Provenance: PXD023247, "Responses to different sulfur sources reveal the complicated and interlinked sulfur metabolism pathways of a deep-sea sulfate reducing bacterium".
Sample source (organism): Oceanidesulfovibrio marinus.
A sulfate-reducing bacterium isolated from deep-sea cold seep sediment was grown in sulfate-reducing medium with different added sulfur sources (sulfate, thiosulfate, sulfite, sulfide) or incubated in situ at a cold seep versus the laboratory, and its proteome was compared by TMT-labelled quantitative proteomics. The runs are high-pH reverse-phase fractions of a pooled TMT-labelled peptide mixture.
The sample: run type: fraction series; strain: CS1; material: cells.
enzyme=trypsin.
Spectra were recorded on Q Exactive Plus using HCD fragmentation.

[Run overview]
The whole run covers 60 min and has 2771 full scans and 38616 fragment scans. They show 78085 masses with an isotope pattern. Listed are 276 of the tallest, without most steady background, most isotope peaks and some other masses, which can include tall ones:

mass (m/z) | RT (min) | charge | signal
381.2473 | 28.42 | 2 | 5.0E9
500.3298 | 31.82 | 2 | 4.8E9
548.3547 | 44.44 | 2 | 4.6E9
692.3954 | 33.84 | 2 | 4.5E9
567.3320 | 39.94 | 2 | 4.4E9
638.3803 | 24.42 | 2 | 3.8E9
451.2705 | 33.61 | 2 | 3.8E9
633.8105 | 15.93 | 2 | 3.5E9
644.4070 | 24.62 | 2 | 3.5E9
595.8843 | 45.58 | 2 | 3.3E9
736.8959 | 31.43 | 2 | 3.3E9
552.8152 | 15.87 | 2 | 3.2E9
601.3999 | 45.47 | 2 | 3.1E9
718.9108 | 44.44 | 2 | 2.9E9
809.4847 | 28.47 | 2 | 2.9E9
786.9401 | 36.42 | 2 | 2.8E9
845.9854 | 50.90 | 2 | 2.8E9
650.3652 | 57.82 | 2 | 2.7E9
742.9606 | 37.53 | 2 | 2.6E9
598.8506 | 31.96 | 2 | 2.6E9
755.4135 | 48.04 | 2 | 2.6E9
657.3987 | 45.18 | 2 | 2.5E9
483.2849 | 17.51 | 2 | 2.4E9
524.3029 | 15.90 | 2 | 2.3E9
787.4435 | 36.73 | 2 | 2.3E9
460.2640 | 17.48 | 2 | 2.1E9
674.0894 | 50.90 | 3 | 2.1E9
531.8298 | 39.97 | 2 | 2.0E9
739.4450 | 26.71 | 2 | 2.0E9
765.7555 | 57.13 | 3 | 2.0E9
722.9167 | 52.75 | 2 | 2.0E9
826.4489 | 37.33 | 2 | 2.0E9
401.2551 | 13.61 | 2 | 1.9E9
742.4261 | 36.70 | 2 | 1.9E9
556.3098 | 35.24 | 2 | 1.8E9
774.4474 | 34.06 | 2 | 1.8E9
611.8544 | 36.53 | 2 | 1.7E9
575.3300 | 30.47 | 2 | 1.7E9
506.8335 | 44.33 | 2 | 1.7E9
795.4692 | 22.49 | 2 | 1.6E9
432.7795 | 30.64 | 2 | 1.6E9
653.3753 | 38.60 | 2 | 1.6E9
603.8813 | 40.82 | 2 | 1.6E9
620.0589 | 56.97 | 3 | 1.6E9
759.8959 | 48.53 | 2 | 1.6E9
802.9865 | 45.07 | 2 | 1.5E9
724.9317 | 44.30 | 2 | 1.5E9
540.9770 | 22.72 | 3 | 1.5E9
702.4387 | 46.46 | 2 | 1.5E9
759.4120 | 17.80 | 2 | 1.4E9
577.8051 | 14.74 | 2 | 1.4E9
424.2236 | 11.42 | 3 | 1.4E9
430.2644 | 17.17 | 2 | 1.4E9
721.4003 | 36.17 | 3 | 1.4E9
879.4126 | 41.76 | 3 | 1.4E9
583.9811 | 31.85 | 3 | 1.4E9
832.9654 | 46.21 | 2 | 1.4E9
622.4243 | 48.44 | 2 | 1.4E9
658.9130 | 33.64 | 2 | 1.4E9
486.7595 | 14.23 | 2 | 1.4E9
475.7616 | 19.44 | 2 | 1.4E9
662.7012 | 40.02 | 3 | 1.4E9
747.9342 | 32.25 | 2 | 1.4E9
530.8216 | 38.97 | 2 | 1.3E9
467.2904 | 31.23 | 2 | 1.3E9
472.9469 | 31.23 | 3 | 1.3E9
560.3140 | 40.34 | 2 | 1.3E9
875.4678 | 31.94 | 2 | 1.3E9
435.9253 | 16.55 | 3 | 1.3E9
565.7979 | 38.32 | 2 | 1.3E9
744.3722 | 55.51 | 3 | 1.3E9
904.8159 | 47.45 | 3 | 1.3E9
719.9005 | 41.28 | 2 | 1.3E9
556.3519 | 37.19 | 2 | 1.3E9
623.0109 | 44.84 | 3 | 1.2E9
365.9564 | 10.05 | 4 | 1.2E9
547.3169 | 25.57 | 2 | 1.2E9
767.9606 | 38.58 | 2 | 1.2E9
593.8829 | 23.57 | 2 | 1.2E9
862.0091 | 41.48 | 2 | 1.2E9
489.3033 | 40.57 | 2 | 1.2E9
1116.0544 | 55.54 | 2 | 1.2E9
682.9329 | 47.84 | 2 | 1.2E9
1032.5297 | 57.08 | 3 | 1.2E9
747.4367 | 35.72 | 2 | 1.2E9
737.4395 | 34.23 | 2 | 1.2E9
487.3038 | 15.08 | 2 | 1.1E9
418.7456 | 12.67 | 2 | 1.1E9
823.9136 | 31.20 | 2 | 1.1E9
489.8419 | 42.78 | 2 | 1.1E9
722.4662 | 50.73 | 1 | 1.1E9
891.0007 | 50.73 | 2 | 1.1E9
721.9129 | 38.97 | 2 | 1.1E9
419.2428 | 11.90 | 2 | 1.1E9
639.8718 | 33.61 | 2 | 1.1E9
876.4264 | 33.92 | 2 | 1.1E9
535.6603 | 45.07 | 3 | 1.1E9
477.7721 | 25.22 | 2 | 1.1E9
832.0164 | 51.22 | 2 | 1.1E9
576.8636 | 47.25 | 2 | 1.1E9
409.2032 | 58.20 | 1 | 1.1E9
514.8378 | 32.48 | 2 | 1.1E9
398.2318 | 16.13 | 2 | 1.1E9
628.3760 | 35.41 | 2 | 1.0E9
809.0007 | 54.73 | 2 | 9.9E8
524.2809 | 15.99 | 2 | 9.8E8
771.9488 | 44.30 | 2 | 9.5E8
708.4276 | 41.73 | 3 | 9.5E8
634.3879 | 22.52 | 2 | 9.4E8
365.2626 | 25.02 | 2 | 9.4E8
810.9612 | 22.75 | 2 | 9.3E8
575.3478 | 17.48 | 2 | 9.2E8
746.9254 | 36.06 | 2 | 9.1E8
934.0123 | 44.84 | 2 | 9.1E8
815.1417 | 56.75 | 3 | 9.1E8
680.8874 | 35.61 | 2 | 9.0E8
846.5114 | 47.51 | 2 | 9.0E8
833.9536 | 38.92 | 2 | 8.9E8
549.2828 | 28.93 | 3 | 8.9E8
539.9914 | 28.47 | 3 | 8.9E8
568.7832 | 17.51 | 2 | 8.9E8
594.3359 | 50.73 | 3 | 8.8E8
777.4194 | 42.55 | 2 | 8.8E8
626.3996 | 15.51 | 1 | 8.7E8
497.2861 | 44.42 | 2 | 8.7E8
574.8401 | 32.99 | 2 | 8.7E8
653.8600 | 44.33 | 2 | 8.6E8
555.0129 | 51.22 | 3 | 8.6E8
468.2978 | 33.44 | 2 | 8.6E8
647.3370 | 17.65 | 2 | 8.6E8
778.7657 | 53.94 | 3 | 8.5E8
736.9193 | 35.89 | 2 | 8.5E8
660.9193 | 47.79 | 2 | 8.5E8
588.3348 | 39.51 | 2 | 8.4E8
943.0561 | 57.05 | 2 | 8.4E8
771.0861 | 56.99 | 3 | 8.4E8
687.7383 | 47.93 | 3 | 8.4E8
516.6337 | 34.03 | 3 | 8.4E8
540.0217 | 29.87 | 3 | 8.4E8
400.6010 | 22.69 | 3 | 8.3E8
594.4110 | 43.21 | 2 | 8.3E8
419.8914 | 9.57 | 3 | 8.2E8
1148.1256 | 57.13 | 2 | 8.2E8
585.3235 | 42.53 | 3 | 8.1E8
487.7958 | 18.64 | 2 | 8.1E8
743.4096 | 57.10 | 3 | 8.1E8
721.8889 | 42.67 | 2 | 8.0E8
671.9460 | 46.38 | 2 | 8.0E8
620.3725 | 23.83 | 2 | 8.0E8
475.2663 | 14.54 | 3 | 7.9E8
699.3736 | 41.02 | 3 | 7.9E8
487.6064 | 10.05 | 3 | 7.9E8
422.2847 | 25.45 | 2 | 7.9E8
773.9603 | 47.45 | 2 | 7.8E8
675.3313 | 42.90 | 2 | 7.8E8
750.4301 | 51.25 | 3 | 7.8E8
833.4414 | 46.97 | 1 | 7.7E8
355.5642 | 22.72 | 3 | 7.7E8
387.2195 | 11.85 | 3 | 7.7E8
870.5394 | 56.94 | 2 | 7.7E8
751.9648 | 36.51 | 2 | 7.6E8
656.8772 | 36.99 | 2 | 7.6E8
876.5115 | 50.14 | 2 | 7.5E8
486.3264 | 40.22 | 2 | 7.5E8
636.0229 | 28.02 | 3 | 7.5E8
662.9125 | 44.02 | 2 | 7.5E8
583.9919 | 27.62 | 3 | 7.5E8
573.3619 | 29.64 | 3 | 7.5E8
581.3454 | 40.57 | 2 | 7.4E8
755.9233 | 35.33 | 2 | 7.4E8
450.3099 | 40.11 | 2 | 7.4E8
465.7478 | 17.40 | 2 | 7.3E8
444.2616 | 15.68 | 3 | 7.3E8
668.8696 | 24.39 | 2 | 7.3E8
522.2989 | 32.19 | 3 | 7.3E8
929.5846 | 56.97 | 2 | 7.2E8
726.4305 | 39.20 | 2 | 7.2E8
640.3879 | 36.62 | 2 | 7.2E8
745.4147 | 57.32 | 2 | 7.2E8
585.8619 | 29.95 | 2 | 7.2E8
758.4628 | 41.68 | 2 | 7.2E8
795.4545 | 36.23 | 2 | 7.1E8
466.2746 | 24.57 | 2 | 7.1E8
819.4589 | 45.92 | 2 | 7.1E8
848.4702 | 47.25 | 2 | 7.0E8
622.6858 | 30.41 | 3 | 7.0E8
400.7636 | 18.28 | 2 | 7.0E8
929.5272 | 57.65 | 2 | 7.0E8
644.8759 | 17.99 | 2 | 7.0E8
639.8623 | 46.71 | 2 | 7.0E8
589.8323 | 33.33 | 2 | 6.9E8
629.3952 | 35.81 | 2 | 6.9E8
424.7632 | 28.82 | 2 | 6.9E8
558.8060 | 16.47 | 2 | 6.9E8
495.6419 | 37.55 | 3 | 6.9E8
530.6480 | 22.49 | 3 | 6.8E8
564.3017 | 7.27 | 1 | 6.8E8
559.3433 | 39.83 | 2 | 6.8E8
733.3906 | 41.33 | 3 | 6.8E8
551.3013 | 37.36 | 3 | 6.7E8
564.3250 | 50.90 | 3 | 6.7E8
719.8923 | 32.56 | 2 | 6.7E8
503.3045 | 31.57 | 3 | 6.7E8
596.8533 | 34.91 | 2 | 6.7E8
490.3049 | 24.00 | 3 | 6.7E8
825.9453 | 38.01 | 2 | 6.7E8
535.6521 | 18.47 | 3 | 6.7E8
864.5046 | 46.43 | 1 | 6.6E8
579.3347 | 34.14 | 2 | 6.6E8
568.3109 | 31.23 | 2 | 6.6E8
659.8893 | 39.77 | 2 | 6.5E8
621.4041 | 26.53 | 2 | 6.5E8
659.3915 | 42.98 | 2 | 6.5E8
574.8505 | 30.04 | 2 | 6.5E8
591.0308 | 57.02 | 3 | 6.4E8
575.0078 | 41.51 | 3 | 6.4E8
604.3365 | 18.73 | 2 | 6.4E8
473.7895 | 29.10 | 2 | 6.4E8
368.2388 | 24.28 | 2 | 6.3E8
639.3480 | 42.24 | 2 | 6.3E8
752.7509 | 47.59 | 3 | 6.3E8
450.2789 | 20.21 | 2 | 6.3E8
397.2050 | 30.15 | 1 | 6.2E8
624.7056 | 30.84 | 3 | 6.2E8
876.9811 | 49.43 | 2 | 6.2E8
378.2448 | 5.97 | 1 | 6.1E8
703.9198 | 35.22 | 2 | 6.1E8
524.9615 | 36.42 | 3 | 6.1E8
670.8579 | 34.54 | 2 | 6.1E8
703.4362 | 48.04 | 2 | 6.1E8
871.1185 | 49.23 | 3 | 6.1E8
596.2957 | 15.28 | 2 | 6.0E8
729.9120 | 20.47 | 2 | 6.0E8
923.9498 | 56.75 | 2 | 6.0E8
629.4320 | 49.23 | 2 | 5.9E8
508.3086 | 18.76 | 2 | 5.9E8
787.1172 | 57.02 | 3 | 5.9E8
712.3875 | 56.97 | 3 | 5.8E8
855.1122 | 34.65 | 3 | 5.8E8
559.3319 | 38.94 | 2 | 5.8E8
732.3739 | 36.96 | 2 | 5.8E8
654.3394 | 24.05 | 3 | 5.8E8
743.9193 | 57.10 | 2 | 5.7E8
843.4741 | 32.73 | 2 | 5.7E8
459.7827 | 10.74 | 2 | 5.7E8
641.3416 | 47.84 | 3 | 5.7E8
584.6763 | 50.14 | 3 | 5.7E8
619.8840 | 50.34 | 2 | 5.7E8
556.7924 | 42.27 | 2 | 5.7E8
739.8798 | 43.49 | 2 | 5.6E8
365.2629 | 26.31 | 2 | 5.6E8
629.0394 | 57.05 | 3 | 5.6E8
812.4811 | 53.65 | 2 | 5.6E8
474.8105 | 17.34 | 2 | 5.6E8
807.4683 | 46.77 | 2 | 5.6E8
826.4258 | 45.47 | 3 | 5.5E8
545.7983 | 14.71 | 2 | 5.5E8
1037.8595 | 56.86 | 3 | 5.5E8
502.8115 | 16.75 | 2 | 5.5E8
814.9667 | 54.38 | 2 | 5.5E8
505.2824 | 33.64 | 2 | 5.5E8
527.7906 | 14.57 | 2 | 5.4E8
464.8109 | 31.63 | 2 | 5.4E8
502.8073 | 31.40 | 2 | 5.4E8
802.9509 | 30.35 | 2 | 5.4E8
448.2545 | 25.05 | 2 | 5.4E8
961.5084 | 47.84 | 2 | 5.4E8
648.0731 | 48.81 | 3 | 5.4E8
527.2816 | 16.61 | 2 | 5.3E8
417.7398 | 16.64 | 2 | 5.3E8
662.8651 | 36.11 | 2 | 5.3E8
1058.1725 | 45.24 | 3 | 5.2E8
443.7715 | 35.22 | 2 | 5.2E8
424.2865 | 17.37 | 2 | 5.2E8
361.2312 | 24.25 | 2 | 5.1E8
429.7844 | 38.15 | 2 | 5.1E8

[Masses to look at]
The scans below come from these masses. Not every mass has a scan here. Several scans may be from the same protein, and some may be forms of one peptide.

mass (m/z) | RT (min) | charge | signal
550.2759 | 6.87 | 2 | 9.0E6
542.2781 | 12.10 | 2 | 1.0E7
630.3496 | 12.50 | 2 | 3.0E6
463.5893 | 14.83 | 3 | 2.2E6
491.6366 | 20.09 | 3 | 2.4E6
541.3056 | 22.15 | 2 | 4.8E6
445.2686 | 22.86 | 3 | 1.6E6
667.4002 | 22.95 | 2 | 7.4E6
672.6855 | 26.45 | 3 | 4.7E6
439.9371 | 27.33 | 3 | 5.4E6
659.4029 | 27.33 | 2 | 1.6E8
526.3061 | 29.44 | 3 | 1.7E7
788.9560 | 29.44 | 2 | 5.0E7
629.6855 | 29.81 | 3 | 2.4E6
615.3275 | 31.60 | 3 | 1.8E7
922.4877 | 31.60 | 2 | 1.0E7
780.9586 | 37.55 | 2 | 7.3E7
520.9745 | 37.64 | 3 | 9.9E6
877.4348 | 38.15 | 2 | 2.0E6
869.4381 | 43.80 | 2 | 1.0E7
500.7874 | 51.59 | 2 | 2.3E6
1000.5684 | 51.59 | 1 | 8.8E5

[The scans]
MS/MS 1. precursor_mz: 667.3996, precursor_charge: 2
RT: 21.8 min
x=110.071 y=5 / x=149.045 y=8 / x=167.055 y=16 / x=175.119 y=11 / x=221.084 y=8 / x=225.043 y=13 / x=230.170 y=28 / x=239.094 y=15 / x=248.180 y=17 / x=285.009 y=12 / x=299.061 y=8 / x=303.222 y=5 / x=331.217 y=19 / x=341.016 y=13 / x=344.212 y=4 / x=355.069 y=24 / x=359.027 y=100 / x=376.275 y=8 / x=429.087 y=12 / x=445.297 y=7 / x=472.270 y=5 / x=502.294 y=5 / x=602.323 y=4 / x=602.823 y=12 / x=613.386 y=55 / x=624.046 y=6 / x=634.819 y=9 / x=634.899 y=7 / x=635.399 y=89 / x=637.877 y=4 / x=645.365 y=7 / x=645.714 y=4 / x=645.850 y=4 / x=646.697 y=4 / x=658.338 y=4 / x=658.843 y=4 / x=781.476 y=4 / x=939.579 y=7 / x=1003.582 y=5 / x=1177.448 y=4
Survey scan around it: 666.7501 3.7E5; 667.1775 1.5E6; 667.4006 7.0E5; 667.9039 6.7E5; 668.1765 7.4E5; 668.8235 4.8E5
Suggested sequence: [TMT6plex]-TPQGVVM[Oxidation]K[TMT6plex]
Chance of being right: 90%
Peak identities:
  230.170 intact tag
  303.222 a1
  331.217 b1
  376.275 y1
  502.294 y7^2
  635.399 precursor-CH4SO^2
  939.579 y7-CH4SO
  1003.582 y7

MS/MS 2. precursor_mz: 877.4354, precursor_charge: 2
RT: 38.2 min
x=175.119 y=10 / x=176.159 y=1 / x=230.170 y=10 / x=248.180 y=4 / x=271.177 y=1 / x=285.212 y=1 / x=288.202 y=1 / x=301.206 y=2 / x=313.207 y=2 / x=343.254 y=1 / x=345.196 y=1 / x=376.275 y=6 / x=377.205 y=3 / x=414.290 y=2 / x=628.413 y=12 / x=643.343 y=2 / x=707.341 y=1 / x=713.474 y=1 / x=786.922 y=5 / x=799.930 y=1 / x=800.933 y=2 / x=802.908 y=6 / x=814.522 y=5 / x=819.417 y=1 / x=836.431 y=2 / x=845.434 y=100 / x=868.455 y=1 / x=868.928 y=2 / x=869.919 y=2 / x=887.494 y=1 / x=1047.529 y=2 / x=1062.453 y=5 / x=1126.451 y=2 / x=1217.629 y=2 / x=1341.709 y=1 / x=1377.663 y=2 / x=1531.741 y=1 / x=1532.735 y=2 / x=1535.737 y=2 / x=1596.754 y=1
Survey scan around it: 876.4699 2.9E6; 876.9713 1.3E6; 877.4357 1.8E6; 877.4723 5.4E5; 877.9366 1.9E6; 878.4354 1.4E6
Suggested sequence: [TMT6plex]-M[Oxidation]C[Carbamidomethyl]GIC[Carbamidomethyl]GSDLNLLR
Chance of being right: 99%
Peak identities:
  175.119 y1
  230.170 intact tag
  271.177 y2-NH3
  288.202 y2
  377.205 b1
  628.413 y5
  643.343 b4-CH4SO
  707.341 b4
  845.434 precursor-CH4SO^2
  868.928 precursor-NH3^2
  887.494 y8
  1047.529 y9
  1062.453 b8-CH4SO
  1126.451 b8
  1217.629 y11
  1377.663 y12

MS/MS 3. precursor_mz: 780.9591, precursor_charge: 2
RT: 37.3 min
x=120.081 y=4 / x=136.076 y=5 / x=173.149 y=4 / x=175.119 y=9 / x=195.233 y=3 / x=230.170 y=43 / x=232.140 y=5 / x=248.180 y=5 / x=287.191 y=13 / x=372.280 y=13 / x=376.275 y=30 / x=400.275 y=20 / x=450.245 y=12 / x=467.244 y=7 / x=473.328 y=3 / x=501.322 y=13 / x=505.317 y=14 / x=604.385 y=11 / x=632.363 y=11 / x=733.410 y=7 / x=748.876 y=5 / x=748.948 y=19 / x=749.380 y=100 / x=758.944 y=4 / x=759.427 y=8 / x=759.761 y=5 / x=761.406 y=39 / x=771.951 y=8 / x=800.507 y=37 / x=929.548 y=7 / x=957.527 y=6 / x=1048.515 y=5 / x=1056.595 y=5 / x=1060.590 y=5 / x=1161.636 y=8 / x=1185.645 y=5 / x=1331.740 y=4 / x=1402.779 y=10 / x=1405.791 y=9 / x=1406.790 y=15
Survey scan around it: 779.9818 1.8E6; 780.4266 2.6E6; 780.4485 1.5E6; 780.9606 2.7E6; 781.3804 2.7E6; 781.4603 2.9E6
Suggested sequence: [TMT6plex]-GITMEPVVEK[TMT6plex]
Chance of being right: 99%
Peak identities:
  230.170 intact tag
  287.191 b1
  372.280 a2
  376.275 y1
  400.275 b2
  473.328 a3
  501.322 b3
  505.317 y2
  604.385 y3
  632.363 b4
  733.410 a5
  761.406 b5
  771.951 precursor-H2O^2
  800.507 y5
  929.548 y6
  957.527 b7
  1056.595 b8
  1060.590 y7
  1161.636 y8
  1185.645 b9

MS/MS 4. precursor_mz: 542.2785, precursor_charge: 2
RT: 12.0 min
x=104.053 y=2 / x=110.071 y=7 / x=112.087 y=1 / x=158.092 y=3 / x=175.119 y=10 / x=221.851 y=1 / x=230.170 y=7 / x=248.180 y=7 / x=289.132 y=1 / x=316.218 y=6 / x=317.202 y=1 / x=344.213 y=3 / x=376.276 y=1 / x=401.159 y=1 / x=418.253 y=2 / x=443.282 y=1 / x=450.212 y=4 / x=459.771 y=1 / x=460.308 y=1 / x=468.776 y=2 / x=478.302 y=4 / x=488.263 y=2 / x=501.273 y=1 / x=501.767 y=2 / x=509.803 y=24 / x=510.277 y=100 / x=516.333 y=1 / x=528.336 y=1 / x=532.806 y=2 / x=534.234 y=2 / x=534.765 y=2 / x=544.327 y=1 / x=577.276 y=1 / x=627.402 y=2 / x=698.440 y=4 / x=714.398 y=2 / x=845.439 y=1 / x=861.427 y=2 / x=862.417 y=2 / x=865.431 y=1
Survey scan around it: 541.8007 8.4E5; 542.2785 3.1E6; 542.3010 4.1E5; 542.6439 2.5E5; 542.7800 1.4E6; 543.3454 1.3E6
Suggested sequence: [TMT6plex]-NVTM[Oxidation]SMR
Chance of being right: 85%
Peak identities:
  104.053 Imm-M
  112.087 Imm-R-NH3
  158.092 y1-NH3
  175.119 y1
  230.170 intact tag
  289.132 y2-NH3
  316.218 a1
  344.213 b1
  443.282 b2
  510.277 precursor-CH4SO^2
  516.333 a3
  544.327 b3
  577.276 y5-CH4SO
  714.398 b5-CH4SO
  845.439 b6-CH4SO

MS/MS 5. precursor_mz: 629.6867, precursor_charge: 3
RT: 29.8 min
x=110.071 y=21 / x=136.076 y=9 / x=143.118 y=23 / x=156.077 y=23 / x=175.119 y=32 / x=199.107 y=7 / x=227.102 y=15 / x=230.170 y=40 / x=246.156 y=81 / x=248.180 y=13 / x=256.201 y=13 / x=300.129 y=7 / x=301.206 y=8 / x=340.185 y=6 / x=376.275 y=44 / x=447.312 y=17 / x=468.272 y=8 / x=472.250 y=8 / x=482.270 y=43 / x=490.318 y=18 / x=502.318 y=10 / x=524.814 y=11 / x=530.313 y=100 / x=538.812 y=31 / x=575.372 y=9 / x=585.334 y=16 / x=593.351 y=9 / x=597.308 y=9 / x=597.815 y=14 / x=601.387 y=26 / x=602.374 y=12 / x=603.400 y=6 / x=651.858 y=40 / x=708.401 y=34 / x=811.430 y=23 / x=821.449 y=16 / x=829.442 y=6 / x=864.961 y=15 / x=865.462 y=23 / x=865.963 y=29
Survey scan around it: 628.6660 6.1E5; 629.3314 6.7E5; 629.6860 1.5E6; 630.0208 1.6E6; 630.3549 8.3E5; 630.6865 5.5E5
Suggested sequence: [TMT6plex]-C[Carbamidomethyl]K[TMT6plex]SELPELPEAR
Chance of being right: 99%
Peak identities:
  175.119 y1
  230.170 intact tag
  246.156 y2
  340.185 internal ELP
  472.250 y4
  482.270 b4^2
  538.812 b5^2
  585.334 y5
  651.858 b7^2
  708.401 b8^2
  811.430 y7
  821.449 b10^2

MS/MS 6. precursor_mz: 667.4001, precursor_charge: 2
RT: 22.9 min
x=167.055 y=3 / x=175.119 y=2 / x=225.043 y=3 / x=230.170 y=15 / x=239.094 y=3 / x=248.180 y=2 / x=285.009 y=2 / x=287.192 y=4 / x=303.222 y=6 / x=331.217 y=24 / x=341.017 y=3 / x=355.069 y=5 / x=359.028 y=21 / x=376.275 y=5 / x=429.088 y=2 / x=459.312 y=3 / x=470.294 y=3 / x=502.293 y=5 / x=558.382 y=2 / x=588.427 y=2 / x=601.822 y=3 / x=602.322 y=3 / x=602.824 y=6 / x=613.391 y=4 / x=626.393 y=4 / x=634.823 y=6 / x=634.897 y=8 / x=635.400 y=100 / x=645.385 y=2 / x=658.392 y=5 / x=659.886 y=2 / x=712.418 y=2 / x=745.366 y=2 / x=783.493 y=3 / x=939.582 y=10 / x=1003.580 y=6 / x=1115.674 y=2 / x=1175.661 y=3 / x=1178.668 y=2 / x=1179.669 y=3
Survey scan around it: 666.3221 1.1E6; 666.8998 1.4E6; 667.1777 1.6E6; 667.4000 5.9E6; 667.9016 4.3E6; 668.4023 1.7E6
The same precursor as scan 1. The peaks in common include that scan's b1, y1, y7 and y7^2.
Suggested sequence: [TMT6plex]-TPQGVVM[Oxidation]K[TMT6plex]
Chance of being right: 90%
Peak identities:
  230.170 intact tag
  303.222 a1
  331.217 b1
  376.275 y1
  459.312 y2-CH4SO
  470.294 y7-CH4SO^2
  502.293 y7^2
  558.382 y3-CH4SO
  635.400 precursor-CH4SO^2
  658.392 precursor-H2O^2
  712.418 b5
  939.582 y7-CH4SO
  1003.580 y7

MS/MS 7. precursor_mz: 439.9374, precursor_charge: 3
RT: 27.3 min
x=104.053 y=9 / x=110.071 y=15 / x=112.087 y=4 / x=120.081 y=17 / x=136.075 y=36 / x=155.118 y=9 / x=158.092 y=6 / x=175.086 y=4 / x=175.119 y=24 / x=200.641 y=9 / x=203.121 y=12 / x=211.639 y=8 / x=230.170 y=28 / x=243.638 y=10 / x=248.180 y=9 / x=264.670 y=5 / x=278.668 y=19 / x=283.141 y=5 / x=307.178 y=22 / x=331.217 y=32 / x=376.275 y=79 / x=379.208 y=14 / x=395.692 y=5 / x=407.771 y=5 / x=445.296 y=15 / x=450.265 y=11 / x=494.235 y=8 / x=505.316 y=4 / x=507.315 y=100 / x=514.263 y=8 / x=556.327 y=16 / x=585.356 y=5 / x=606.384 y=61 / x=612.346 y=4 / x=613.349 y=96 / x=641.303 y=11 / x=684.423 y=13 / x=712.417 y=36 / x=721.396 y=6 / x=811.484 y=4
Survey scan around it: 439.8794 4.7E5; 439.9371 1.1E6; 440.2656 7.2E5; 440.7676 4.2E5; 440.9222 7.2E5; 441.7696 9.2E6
Compared with scan 6, the neutral mass is about 16.00 Da lighter. Shared peaks include scan 6's b1, b5 and y1.
Suggested sequence: [TMT6plex]-TPQGVVMK[TMT6plex]
Chance of being right: 99%
Peak identities:
  104.053 Imm-M
  230.170 intact tag
  283.141 internal PQG
  331.217 b1
  376.275 y1
  507.315 y2
  556.327 b3
  585.356 a4
  606.384 y3
  613.349 b4
  684.423 a5
  712.417 b5
  811.484 b6

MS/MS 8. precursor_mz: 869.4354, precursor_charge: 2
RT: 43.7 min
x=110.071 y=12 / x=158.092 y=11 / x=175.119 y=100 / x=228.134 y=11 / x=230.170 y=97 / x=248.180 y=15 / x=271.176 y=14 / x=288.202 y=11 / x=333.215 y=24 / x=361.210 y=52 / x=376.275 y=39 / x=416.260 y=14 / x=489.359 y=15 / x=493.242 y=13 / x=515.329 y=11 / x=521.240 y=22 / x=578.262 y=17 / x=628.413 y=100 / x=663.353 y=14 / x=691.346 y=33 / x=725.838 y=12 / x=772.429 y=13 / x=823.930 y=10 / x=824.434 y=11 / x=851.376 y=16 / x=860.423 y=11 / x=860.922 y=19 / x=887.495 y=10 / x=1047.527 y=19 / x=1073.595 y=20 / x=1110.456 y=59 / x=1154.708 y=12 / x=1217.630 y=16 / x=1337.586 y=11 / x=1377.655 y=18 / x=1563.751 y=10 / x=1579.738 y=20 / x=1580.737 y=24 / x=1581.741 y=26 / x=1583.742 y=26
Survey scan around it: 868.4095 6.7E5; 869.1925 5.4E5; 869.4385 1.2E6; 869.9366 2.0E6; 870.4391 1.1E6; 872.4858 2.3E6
Compared with scan 2, the neutral mass is about 16.00 Da lighter. The peaks in common include scan 2's y1, y2, y5, y8, y9, y11 and y12. Shifted by that mass: scan 2's b1 to 361.210, b4 to 691.346, b8 to 1110.456.
Suggested sequence: [TMT6plex]-MC[Carbamidomethyl]GIC[Carbamidomethyl]GSDLNLLR
Chance of being right: 99%
Peak identities:
  158.092 y1-NH3
  175.119 y1
  228.134 internal LN
  230.170 intact tag
  271.176 y2-NH3
  288.202 y2
  333.215 a1
  361.210 b1
  493.242 a2
  515.329 y4
  521.240 b2
  578.262 b3
  628.413 y5
  663.353 a4
  691.346 b4
  851.376 b5
  860.423 precursor-H2O^2
  860.922 precursor-NH3^2
  887.495 y8
  1047.527 y9
  1110.456 b8
  1217.630 y11
  1337.586 b10
  1377.655 y12
  1563.751 b12

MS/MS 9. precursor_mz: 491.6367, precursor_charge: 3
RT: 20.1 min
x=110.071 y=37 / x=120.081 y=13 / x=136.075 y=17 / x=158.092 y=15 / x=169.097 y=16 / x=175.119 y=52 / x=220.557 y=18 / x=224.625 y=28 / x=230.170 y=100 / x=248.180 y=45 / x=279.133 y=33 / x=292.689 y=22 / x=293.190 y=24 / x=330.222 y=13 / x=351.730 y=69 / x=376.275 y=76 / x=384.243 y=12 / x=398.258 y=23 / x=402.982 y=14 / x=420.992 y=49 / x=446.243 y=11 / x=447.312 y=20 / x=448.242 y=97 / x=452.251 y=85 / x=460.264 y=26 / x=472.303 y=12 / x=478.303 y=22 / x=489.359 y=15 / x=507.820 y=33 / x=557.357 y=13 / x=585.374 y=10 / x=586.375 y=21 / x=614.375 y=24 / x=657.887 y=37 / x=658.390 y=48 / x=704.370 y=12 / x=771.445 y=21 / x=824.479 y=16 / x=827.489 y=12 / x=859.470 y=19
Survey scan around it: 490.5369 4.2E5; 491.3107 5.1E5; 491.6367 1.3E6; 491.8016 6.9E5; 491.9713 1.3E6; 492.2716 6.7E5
Suggested sequence: [TMT6plex]-K[TMT6plex]DLGAAVNAR
Chance of being right: 99%
Peak identities:
  158.092 y1-NH3
  175.119 y1
  230.170 intact tag
  351.730 b2^2
  472.303 b5^2
  507.820 b6^2
  557.357 b7^2
  614.375 b8^2
  771.445 y8

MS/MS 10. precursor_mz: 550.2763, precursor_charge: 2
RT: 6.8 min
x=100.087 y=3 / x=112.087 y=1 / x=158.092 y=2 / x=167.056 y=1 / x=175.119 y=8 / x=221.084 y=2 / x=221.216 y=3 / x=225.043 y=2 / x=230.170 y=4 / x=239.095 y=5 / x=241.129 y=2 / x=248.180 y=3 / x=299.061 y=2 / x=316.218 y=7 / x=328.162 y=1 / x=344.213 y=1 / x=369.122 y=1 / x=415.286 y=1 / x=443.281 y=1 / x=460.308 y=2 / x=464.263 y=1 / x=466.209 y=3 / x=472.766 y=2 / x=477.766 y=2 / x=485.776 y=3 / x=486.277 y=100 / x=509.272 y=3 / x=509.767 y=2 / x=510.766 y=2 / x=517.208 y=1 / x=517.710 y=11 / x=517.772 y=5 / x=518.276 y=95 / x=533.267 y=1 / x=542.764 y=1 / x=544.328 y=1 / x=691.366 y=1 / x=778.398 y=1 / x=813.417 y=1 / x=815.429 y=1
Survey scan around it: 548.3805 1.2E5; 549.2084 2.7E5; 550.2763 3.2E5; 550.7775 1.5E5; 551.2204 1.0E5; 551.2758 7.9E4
Relative to scan 4, this peptide measures about 16.00 Da heavier. The peaks in common include scan 4's b1, b2, b3 and y1.
Suggested sequence: [TMT6plex]-NVTM[Oxidation]SM[Oxidation]R
Chance of being right: 90%
Peak identities:
  112.087 Imm-R-NH3
  158.092 y1-NH3
  175.119 y1
  230.170 intact tag
  316.218 a1
  344.213 b1
  415.286 a2
  443.281 b2
  518.276 precursor-CH4SO^2
  544.328 b3
  691.366 b4
  778.398 b5

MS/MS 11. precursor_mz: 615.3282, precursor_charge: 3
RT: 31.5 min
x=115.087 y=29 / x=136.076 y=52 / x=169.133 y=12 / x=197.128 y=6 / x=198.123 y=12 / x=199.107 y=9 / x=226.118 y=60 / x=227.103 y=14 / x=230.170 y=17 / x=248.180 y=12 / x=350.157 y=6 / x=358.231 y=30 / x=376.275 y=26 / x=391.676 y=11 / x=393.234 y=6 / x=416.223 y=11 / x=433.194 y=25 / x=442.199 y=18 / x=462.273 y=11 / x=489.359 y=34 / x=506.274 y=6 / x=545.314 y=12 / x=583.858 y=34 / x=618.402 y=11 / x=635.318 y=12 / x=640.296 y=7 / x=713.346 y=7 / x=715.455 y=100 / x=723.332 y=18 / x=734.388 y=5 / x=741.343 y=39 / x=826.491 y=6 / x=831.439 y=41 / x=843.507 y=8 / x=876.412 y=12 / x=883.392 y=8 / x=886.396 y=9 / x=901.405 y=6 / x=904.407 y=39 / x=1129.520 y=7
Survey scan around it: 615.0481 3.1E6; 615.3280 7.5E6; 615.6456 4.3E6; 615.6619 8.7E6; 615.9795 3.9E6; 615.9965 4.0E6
Suggested sequence: [TMT6plex]-YC[Carbamidomethyl]STYPQPELK[TMT6plex]
Chance of being right: 99%
Peak identities:
  136.076 Imm-Y
  198.123 internal PQ-CO
  199.107 internal PE-CO
  226.118 internal PQ
  227.103 internal PE
  230.170 intact tag
  358.231 y4^2
  376.275 y1
  393.234 b1
  462.273 y6-NH3^2
  489.359 y2
  618.402 y3
  640.296 b3
  713.346 a4
  715.455 y4
  723.332 b4-H2O
  741.343 b4
  826.491 y5-NH3
  843.507 y5
  876.412 a5
  886.396 b5-H2O
  904.407 b5
  1129.520 b7
Probable second peptide in the scan: [TMT6plex]-HC[Carbamidomethyl]DGTTIPVEISMR (3+, m/z 615.65): y4 506.274, y5 635.318, y6 734.388, y7 831.439, b6 901.405

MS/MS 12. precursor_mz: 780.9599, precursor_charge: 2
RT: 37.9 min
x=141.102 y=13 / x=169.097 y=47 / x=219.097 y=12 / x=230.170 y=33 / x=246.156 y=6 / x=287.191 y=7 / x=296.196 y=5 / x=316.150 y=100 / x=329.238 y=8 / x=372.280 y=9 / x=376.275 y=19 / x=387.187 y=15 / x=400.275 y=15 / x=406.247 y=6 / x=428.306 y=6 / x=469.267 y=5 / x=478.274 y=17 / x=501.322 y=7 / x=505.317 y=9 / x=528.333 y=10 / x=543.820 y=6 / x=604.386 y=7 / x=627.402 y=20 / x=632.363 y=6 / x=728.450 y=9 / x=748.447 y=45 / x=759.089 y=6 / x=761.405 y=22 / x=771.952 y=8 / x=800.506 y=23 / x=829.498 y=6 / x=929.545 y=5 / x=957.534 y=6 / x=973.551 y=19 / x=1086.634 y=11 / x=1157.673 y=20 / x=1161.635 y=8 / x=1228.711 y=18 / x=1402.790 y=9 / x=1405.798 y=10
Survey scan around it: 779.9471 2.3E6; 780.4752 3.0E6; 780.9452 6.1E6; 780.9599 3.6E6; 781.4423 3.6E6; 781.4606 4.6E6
Same precursor as scan 3. Shared peaks include that scan's b5, b7, y1, y2, y3, y5, y6 and y8.
Suggested sequence: [TMT6plex]-GITMEPVVEK[TMT6plex]
Chance of being right: 99%
Peak identities:
  230.170 intact tag
  287.191 b1
  296.196 internal PVV
  372.280 a2
  376.275 y1
  400.275 b2
  501.322 b3
  505.317 y2
  604.386 y3
  632.363 b4
  761.405 b5
  771.952 precursor-H2O^2
  800.506 y5
  929.545 y6
  957.534 b7
  1161.635 y8

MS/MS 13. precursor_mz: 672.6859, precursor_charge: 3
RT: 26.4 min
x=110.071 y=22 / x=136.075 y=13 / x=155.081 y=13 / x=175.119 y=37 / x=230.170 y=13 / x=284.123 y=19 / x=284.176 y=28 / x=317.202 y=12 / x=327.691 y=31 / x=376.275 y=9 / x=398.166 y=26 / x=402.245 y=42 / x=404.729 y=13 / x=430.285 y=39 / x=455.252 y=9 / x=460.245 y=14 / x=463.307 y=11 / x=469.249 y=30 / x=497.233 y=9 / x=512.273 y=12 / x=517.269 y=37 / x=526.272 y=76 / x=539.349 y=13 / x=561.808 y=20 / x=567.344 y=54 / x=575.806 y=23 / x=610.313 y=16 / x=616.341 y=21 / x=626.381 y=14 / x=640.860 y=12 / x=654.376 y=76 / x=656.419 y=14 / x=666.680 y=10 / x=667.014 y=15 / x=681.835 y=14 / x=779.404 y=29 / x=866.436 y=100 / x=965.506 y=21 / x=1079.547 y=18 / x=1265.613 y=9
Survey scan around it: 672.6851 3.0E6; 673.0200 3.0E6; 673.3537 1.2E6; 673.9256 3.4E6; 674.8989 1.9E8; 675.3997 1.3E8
Suggested sequence: [TMT6plex]-SIHSPGENVSYVDLNR
Chance of being right: 99%
Peak identities:
  110.071 Imm-H
  136.075 Imm-Y
  155.081 internal PG
  175.119 y1
  230.170 intact tag
  284.123 internal PGE
  284.176 b3^2
  317.202 b1
  327.691 b4^2
  398.166 internal PGEN
  402.245 y3
  404.729 b6^2
  430.285 b2
  460.245 b7-H2O^2
  469.249 b7^2
  497.233 internal PGENV
  517.269 y4
  526.272 b8^2
  539.349 a3
  567.344 b3
  575.806 b9^2
  610.313 b10-H2O^2
  616.341 y5
  626.381 a4
  654.376 b4
  666.680 precursor-H2O^3
  667.014 precursor-H2O^3+i
  681.835 y12^2
  779.404 y6
  866.436 y7
  965.506 y8
  1079.547 y9
  1265.613 y11

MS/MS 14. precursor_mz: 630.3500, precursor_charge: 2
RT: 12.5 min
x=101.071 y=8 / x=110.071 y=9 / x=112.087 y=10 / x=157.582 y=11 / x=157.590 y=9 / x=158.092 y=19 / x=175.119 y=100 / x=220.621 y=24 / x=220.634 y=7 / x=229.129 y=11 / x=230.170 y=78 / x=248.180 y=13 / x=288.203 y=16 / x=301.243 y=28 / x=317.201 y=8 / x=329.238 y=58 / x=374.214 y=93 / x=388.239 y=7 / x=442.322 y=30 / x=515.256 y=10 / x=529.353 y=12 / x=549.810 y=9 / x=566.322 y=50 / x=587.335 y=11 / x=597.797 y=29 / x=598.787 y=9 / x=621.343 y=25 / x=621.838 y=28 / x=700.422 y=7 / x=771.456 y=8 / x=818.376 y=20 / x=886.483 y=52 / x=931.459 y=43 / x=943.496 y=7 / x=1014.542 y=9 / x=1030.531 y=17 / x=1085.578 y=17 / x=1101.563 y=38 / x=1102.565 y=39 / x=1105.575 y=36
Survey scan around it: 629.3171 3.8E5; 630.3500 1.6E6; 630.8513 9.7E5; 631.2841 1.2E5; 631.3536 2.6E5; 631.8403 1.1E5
Suggested sequence: [TMT6plex]-SAAQLQGAER
Chance of being right: 98%
Peak identities:
  101.071 Imm-Q
  112.087 Imm-R-NH3
  158.092 y1-NH3
  175.119 y1
  230.170 intact tag
  317.201 b1
  388.239 b2
  587.335 b4
  621.343 precursor-H2O^2
  621.838 precursor-NH3^2
  700.422 b5
  943.496 y9
  1085.578 b9

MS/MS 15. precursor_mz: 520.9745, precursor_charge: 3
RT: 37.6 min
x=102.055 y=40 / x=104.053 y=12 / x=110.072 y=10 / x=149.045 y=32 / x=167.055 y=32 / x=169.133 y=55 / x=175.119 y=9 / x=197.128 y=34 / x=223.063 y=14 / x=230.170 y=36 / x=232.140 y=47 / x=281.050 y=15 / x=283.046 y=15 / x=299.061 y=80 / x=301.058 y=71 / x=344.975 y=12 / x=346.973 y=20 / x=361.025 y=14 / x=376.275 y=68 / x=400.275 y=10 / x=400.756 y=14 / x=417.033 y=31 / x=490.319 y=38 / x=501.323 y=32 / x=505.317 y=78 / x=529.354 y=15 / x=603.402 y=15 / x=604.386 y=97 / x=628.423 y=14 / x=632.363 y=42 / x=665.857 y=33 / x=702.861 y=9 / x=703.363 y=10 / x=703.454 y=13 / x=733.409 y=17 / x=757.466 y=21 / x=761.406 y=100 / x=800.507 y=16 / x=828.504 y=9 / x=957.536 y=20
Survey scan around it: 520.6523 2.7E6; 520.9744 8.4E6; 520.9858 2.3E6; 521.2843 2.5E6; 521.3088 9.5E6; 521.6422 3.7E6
Same neutral mass as scan 3, in a different charge state and at about the same time. The peaks in common include that scan's b2, b3, b4, b5, y1, y2, y3 and y5.
Suggested sequence: [TMT6plex]-GITMEPVVEK[TMT6plex]
Chance of being right: 99%
Peak identities:
  102.055 Imm-E
  104.053 Imm-M
  169.133 internal PV-CO
  197.128 internal PV
  230.170 intact tag
  376.275 y1
  400.275 b2
  400.756 y5^2
  501.323 b3
  505.317 y2
  604.386 y3
  632.363 b4
  703.454 y4
  733.409 a5
  761.406 b5
  800.507 y5
Probable second peptide in the scan: [TMT6plex]-VVTVEAELNK[TMT6plex] (3+, m/z 520.65): y2 490.319, b3 529.354, y3 603.402, b4 628.423, b5 757.466, b6 828.504

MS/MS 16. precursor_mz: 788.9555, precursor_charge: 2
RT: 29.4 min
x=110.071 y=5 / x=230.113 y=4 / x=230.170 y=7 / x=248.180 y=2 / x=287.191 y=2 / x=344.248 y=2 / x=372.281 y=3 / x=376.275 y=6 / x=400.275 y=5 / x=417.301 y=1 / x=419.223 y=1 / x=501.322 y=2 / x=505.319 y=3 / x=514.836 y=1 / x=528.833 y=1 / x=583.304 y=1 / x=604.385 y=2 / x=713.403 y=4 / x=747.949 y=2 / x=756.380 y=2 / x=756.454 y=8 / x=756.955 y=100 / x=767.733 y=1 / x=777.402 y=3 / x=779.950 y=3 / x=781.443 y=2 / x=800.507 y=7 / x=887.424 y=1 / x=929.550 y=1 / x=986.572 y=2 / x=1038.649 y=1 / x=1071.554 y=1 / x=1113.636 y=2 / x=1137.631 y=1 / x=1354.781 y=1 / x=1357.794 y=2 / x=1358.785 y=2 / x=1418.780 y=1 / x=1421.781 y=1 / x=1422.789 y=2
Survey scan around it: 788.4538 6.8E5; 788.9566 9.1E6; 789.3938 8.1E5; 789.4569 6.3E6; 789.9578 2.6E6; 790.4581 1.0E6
Against scan 12, the neutral mass is about 15.99 Da heavier. The peaks in common include that scan's b1, b2, b3, y1, y2, y3, y5 and y6. Shifted by that mass: scan 12's b5 to 777.402.
Suggested sequence: [TMT6plex]-GITM[Oxidation]EPVVEK[TMT6plex]
Chance of being right: 99%
Peak identities:
  230.170 intact tag
  287.191 b1
  372.281 a2
  376.275 y1
  400.275 b2
  501.322 b3
  505.319 y2
  604.385 y3
  713.403 b5-CH4SO
  756.955 precursor-CH4SO^2
  777.402 b5
  779.950 precursor-H2O^2
  800.507 y5
  929.550 y6
  1113.636 y8-CH4SO
  1137.631 b9-CH4SO

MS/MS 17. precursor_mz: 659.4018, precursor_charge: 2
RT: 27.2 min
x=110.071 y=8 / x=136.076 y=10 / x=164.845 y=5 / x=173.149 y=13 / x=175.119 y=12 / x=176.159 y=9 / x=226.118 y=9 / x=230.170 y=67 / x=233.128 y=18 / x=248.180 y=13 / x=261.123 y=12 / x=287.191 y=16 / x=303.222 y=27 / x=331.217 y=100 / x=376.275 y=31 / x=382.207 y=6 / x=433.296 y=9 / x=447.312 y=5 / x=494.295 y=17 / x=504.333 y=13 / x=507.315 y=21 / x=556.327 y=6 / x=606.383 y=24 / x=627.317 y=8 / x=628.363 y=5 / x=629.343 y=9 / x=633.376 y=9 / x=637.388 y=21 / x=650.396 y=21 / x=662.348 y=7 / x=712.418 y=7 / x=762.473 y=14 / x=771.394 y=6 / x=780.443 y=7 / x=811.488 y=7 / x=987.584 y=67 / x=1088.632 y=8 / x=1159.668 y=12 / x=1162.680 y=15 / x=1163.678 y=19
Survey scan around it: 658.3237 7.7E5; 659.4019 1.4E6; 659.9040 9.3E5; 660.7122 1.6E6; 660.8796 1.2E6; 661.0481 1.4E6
The same neutral mass as scan 7, at another charge and at about the same time. The peaks in common include scan 7's b1, b3, b5, b6, y1, y2 and y3.
Suggested sequence: [TMT6plex]-TPQGVVMK[TMT6plex]
Chance of being right: 99%
Peak identities:
  226.118 internal PQ
  230.170 intact tag
  303.222 a1
  331.217 b1
  376.275 y1
  382.207 internal PQGV
  494.295 y7^2
  507.315 y2
  556.327 b3
  606.383 y3
  650.396 precursor-H2O^2
  712.418 b5
  762.473 y5
  811.488 b6
  987.584 y7

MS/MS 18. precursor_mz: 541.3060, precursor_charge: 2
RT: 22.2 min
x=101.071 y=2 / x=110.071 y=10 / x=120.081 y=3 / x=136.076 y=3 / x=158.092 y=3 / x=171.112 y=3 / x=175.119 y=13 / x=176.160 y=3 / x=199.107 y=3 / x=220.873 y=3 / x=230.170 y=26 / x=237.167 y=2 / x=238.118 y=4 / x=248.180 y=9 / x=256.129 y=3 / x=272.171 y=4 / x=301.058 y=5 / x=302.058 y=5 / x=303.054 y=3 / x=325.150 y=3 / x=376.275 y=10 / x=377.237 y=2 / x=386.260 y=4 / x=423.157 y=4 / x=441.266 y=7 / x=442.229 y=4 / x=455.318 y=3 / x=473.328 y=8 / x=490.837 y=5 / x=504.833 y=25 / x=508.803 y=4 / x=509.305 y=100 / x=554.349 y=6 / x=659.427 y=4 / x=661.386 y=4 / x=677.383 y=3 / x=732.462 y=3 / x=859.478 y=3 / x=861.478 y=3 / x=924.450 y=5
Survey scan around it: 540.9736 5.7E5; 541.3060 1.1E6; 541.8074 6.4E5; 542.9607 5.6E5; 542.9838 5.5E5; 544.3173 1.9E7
Suggested sequence: [TMT6plex]-FVGQVM[Oxidation]R
Chance of being right: 55%
Peak identities:
  101.071 Imm-Q
  120.081 Imm-F
  158.092 y1-NH3
  175.119 y1
  230.170 intact tag
  377.237 b1
  509.305 precursor-CH4SO^2
  661.386 b4

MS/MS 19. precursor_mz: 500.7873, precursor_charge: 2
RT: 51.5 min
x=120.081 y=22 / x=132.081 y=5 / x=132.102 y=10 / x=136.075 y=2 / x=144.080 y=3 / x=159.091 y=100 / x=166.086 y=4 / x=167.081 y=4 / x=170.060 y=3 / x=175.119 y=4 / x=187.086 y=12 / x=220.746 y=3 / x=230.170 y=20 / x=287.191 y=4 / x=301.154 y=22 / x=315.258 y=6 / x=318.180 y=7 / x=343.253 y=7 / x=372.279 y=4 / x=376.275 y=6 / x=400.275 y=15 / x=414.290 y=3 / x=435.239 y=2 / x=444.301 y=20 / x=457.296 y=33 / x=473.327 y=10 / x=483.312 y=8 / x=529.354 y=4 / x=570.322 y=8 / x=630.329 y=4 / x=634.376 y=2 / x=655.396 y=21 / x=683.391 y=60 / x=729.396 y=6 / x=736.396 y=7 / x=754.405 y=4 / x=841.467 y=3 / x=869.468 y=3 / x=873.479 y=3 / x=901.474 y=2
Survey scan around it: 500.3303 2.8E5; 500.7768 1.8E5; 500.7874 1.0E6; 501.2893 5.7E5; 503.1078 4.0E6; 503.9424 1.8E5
Suggested sequence: [TMT6plex]-GIGPEWL
Chance of being right: 95%
Peak identities:
  132.102 y1
  159.091 Imm-W
  230.170 intact tag
  287.191 b1
  318.180 y2
  372.279 a2
  400.275 b2
  457.296 b3
  655.396 a5
  683.391 b5
  869.468 b6

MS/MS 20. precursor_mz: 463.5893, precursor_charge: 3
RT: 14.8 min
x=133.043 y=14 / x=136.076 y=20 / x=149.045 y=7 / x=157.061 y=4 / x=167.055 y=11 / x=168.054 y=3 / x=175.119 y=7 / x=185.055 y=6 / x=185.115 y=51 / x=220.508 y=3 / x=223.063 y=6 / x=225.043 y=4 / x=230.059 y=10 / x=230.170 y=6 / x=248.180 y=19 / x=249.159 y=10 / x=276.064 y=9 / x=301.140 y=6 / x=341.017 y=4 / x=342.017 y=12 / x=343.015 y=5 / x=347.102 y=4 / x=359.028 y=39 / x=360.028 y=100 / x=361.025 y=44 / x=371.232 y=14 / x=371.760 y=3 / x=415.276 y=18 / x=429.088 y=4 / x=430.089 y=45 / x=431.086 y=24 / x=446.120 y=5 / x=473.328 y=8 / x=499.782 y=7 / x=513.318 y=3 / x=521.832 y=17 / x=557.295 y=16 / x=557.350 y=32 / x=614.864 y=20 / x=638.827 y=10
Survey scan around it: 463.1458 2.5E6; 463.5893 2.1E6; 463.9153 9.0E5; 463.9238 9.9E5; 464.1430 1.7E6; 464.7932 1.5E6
Suggested sequence: C[Carbamidomethyl]DANVSIRPK[TMT6plex]
Chance of being right: 99%
Peak identities:
  133.043 a1
  230.170 intact tag
  276.064 b2
  347.102 b3
  371.760 y4^2
  415.276 y5^2
  473.328 y2
  513.318 y7-NH3^2
  521.832 y7^2
  557.350 y8^2
  614.864 y9^2

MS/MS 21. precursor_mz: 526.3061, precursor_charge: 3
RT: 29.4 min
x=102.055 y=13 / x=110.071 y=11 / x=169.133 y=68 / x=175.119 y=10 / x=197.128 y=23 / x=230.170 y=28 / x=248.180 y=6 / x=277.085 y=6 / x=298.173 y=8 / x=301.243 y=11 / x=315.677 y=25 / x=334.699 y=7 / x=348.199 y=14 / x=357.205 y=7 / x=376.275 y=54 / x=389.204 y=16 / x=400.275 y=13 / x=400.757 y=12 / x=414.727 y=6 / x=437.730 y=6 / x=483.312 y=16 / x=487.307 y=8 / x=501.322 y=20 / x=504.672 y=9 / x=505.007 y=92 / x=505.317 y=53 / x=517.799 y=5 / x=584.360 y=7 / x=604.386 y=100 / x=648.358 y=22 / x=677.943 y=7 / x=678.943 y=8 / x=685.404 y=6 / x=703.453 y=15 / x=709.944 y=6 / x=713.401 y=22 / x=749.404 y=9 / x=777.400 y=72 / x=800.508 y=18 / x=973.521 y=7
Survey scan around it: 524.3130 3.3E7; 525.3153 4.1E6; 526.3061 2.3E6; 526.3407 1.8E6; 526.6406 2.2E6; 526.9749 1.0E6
Same neutral mass as scan 16, at another charge and at about the same time. Recurring here: scan 16's b2, b3, b5, y1, y2, y3 and y5.
Suggested sequence: [TMT6plex]-GITM[Oxidation]EPVVEK[TMT6plex]
Chance of being right: 99%
Peak identities:
  102.055 Imm-E
  169.133 internal PV-CO
  197.128 internal PV
  230.170 intact tag
  277.085 internal M[Oxidation]E
  376.275 y1
  400.275 b2
  400.757 y5^2
  483.312 b3-H2O
  487.307 y2-H2O
  501.322 b3
  505.317 y2
  584.360 b4-CH4SO
  604.386 y3
  648.358 b4
  703.453 y4
  713.401 b5-CH4SO
  749.404 a5
  777.400 b5
  800.508 y5
  973.521 b7

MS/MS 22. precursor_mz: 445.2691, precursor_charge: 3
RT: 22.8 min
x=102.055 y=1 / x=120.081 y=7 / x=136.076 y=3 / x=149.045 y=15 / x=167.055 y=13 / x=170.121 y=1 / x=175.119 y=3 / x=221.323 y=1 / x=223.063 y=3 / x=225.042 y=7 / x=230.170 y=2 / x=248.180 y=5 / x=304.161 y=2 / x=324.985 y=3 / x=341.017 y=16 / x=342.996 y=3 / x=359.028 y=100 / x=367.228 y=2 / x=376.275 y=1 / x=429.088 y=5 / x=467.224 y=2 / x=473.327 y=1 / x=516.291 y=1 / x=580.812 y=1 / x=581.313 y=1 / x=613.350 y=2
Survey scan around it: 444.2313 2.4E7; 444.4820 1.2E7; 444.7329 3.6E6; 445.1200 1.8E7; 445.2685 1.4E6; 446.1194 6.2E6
Suggested sequence: [TMT6plex]-TPQGVVM[Oxidation]K[TMT6plex]
Chance of being right: 90%
Peak identities:
  230.170 intact tag
  376.275 y1
  613.350 b4

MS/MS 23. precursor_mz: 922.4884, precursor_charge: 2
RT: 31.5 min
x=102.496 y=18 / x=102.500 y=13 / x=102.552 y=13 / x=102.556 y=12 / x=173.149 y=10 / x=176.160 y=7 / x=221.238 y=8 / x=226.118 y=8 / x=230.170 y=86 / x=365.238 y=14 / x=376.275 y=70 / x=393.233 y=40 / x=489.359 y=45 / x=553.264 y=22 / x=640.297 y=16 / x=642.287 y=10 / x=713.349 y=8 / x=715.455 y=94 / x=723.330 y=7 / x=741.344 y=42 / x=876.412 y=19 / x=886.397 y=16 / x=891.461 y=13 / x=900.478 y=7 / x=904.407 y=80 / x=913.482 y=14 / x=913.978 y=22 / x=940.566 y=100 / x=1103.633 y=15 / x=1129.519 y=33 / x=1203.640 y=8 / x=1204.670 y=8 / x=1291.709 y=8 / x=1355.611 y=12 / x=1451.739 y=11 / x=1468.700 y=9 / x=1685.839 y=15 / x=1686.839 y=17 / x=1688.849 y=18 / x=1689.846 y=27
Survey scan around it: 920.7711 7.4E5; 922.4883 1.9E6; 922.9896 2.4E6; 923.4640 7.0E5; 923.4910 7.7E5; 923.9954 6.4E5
Same neutral mass as scan 11, at another charge and at about the same time. Shared peaks include that scan's b1, b3, b4, b5, b7, y1, y2 and y4.
Suggested sequence: [TMT6plex]-YC[Carbamidomethyl]STYPQPELK[TMT6plex]
Chance of being right: 99%
Peak identities:
  226.118 internal PQ
  230.170 intact tag
  365.238 a1
  376.275 y1
  393.233 b1
  489.359 y2
  553.264 b2
  640.297 b3
  713.349 a4
  715.455 y4
  723.330 b4-H2O
  741.344 b4
  876.412 a5
  886.397 b5-H2O
  904.407 b5
  913.482 precursor-H2O^2
  913.978 precursor-NH3^2
  940.566 y6
  1103.633 y7
  1129.519 b7
  1204.670 y8
  1291.709 y9
  1355.611 b9
  1451.739 y10
  1468.700 b10

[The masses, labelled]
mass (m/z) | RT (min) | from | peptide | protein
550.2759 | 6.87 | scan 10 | [TMT6plex]-NVTM[Oxidation]SM[Oxidation]R | gatB
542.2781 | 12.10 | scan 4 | [TMT6plex]-NVTM[Oxidation]SMR | gatB
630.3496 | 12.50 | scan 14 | [TMT6plex]-SAAQLQGAER | Uncharacterized protein (A0A6P1ZLS7)
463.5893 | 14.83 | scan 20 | C[Carbamidomethyl]DANVSIRPK[TMT6plex] | gatB
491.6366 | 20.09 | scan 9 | [TMT6plex]-K[TMT6plex]DLGAAVNAR | Alcohol dehydrogenase (A0A6P1ZFD1)
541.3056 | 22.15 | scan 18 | [TMT6plex]-FVGQVM[Oxidation]R (uncertain) | gatB, if the peptide is right
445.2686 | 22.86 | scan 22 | [TMT6plex]-TPQGVVM[Oxidation]K[TMT6plex] | Uncharacterized protein (A0A6P1ZLS7)
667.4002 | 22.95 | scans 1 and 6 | [TMT6plex]-TPQGVVM[Oxidation]K[TMT6plex] | Uncharacterized protein (A0A6P1ZLS7)
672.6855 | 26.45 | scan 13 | [TMT6plex]-SIHSPGENVSYVDLNR | gatB
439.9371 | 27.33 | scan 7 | [TMT6plex]-TPQGVVMK[TMT6plex] | Uncharacterized protein (A0A6P1ZLS7)
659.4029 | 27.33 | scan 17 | [TMT6plex]-TPQGVVMK[TMT6plex] | Uncharacterized protein (A0A6P1ZLS7)
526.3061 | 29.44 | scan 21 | [TMT6plex]-GITM[Oxidation]EPVVEK[TMT6plex] | Uncharacterized protein (A0A6P1ZLS7)
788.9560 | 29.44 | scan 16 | [TMT6plex]-GITM[Oxidation]EPVVEK[TMT6plex] | Uncharacterized protein (A0A6P1ZLS7)
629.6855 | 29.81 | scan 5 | [TMT6plex]-C[Carbamidomethyl]K[TMT6plex]SELPELPEAR | gatB
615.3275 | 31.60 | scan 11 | [TMT6plex]-YC[Carbamidomethyl]STYPQPELK[TMT6plex] | Uncharacterized protein (A0A6P1ZLS7)
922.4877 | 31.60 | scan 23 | [TMT6plex]-YC[Carbamidomethyl]STYPQPELK[TMT6plex] | Uncharacterized protein (A0A6P1ZLS7)
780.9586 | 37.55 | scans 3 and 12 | [TMT6plex]-GITMEPVVEK[TMT6plex] | Uncharacterized protein (A0A6P1ZLS7)
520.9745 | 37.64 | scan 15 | [TMT6plex]-GITMEPVVEK[TMT6plex] | Uncharacterized protein (A0A6P1ZLS7)
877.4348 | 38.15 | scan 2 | [TMT6plex]-M[Oxidation]C[Carbamidomethyl]GIC[Carbamidomethyl]GSDLNLLR | Alcohol dehydrogenase (A0A6P1ZFD1)
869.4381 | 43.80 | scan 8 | [TMT6plex]-MC[Carbamidomethyl]GIC[Carbamidomethyl]GSDLNLLR | Alcohol dehydrogenase (A0A6P1ZFD1)
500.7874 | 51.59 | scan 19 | [TMT6plex]-GIGPEWL | Alcohol dehydrogenase (A0A6P1ZFD1)
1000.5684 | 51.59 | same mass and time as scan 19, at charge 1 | [TMT6plex]-GIGPEWL | Alcohol dehydrogenase (A0A6P1ZFD1)

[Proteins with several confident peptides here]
- Scans 1, 3, 6, 7, 11, 12, 14, 15, 16, 17, 21, 22 and 23: 4 peptides of Uncharacterized protein (DQK91_05520, A0A6P1ZLS7). These scans cover residues 2-29 and 44-54 of its 91 residues.
- Scans 2, 8, 9 and 19: 3 peptides of Alcohol dehydrogenase (DQK91_13180, A0A6P1ZFD1). These scans cover residues 50-56, 62-74 and 265-274 of its 409 residues.
- Scans 4, 5, 10, 13 and 20: 4 peptides of Aspartyl/glutamyl-tRNA(Asn/Gln) amidotransferase subunit B (gatB, A0A6P1ZJX9). These scans cover residues 131-146, 194-203, 256-262 and 291-302 of its 477 residues. Scan 18 may belong here too.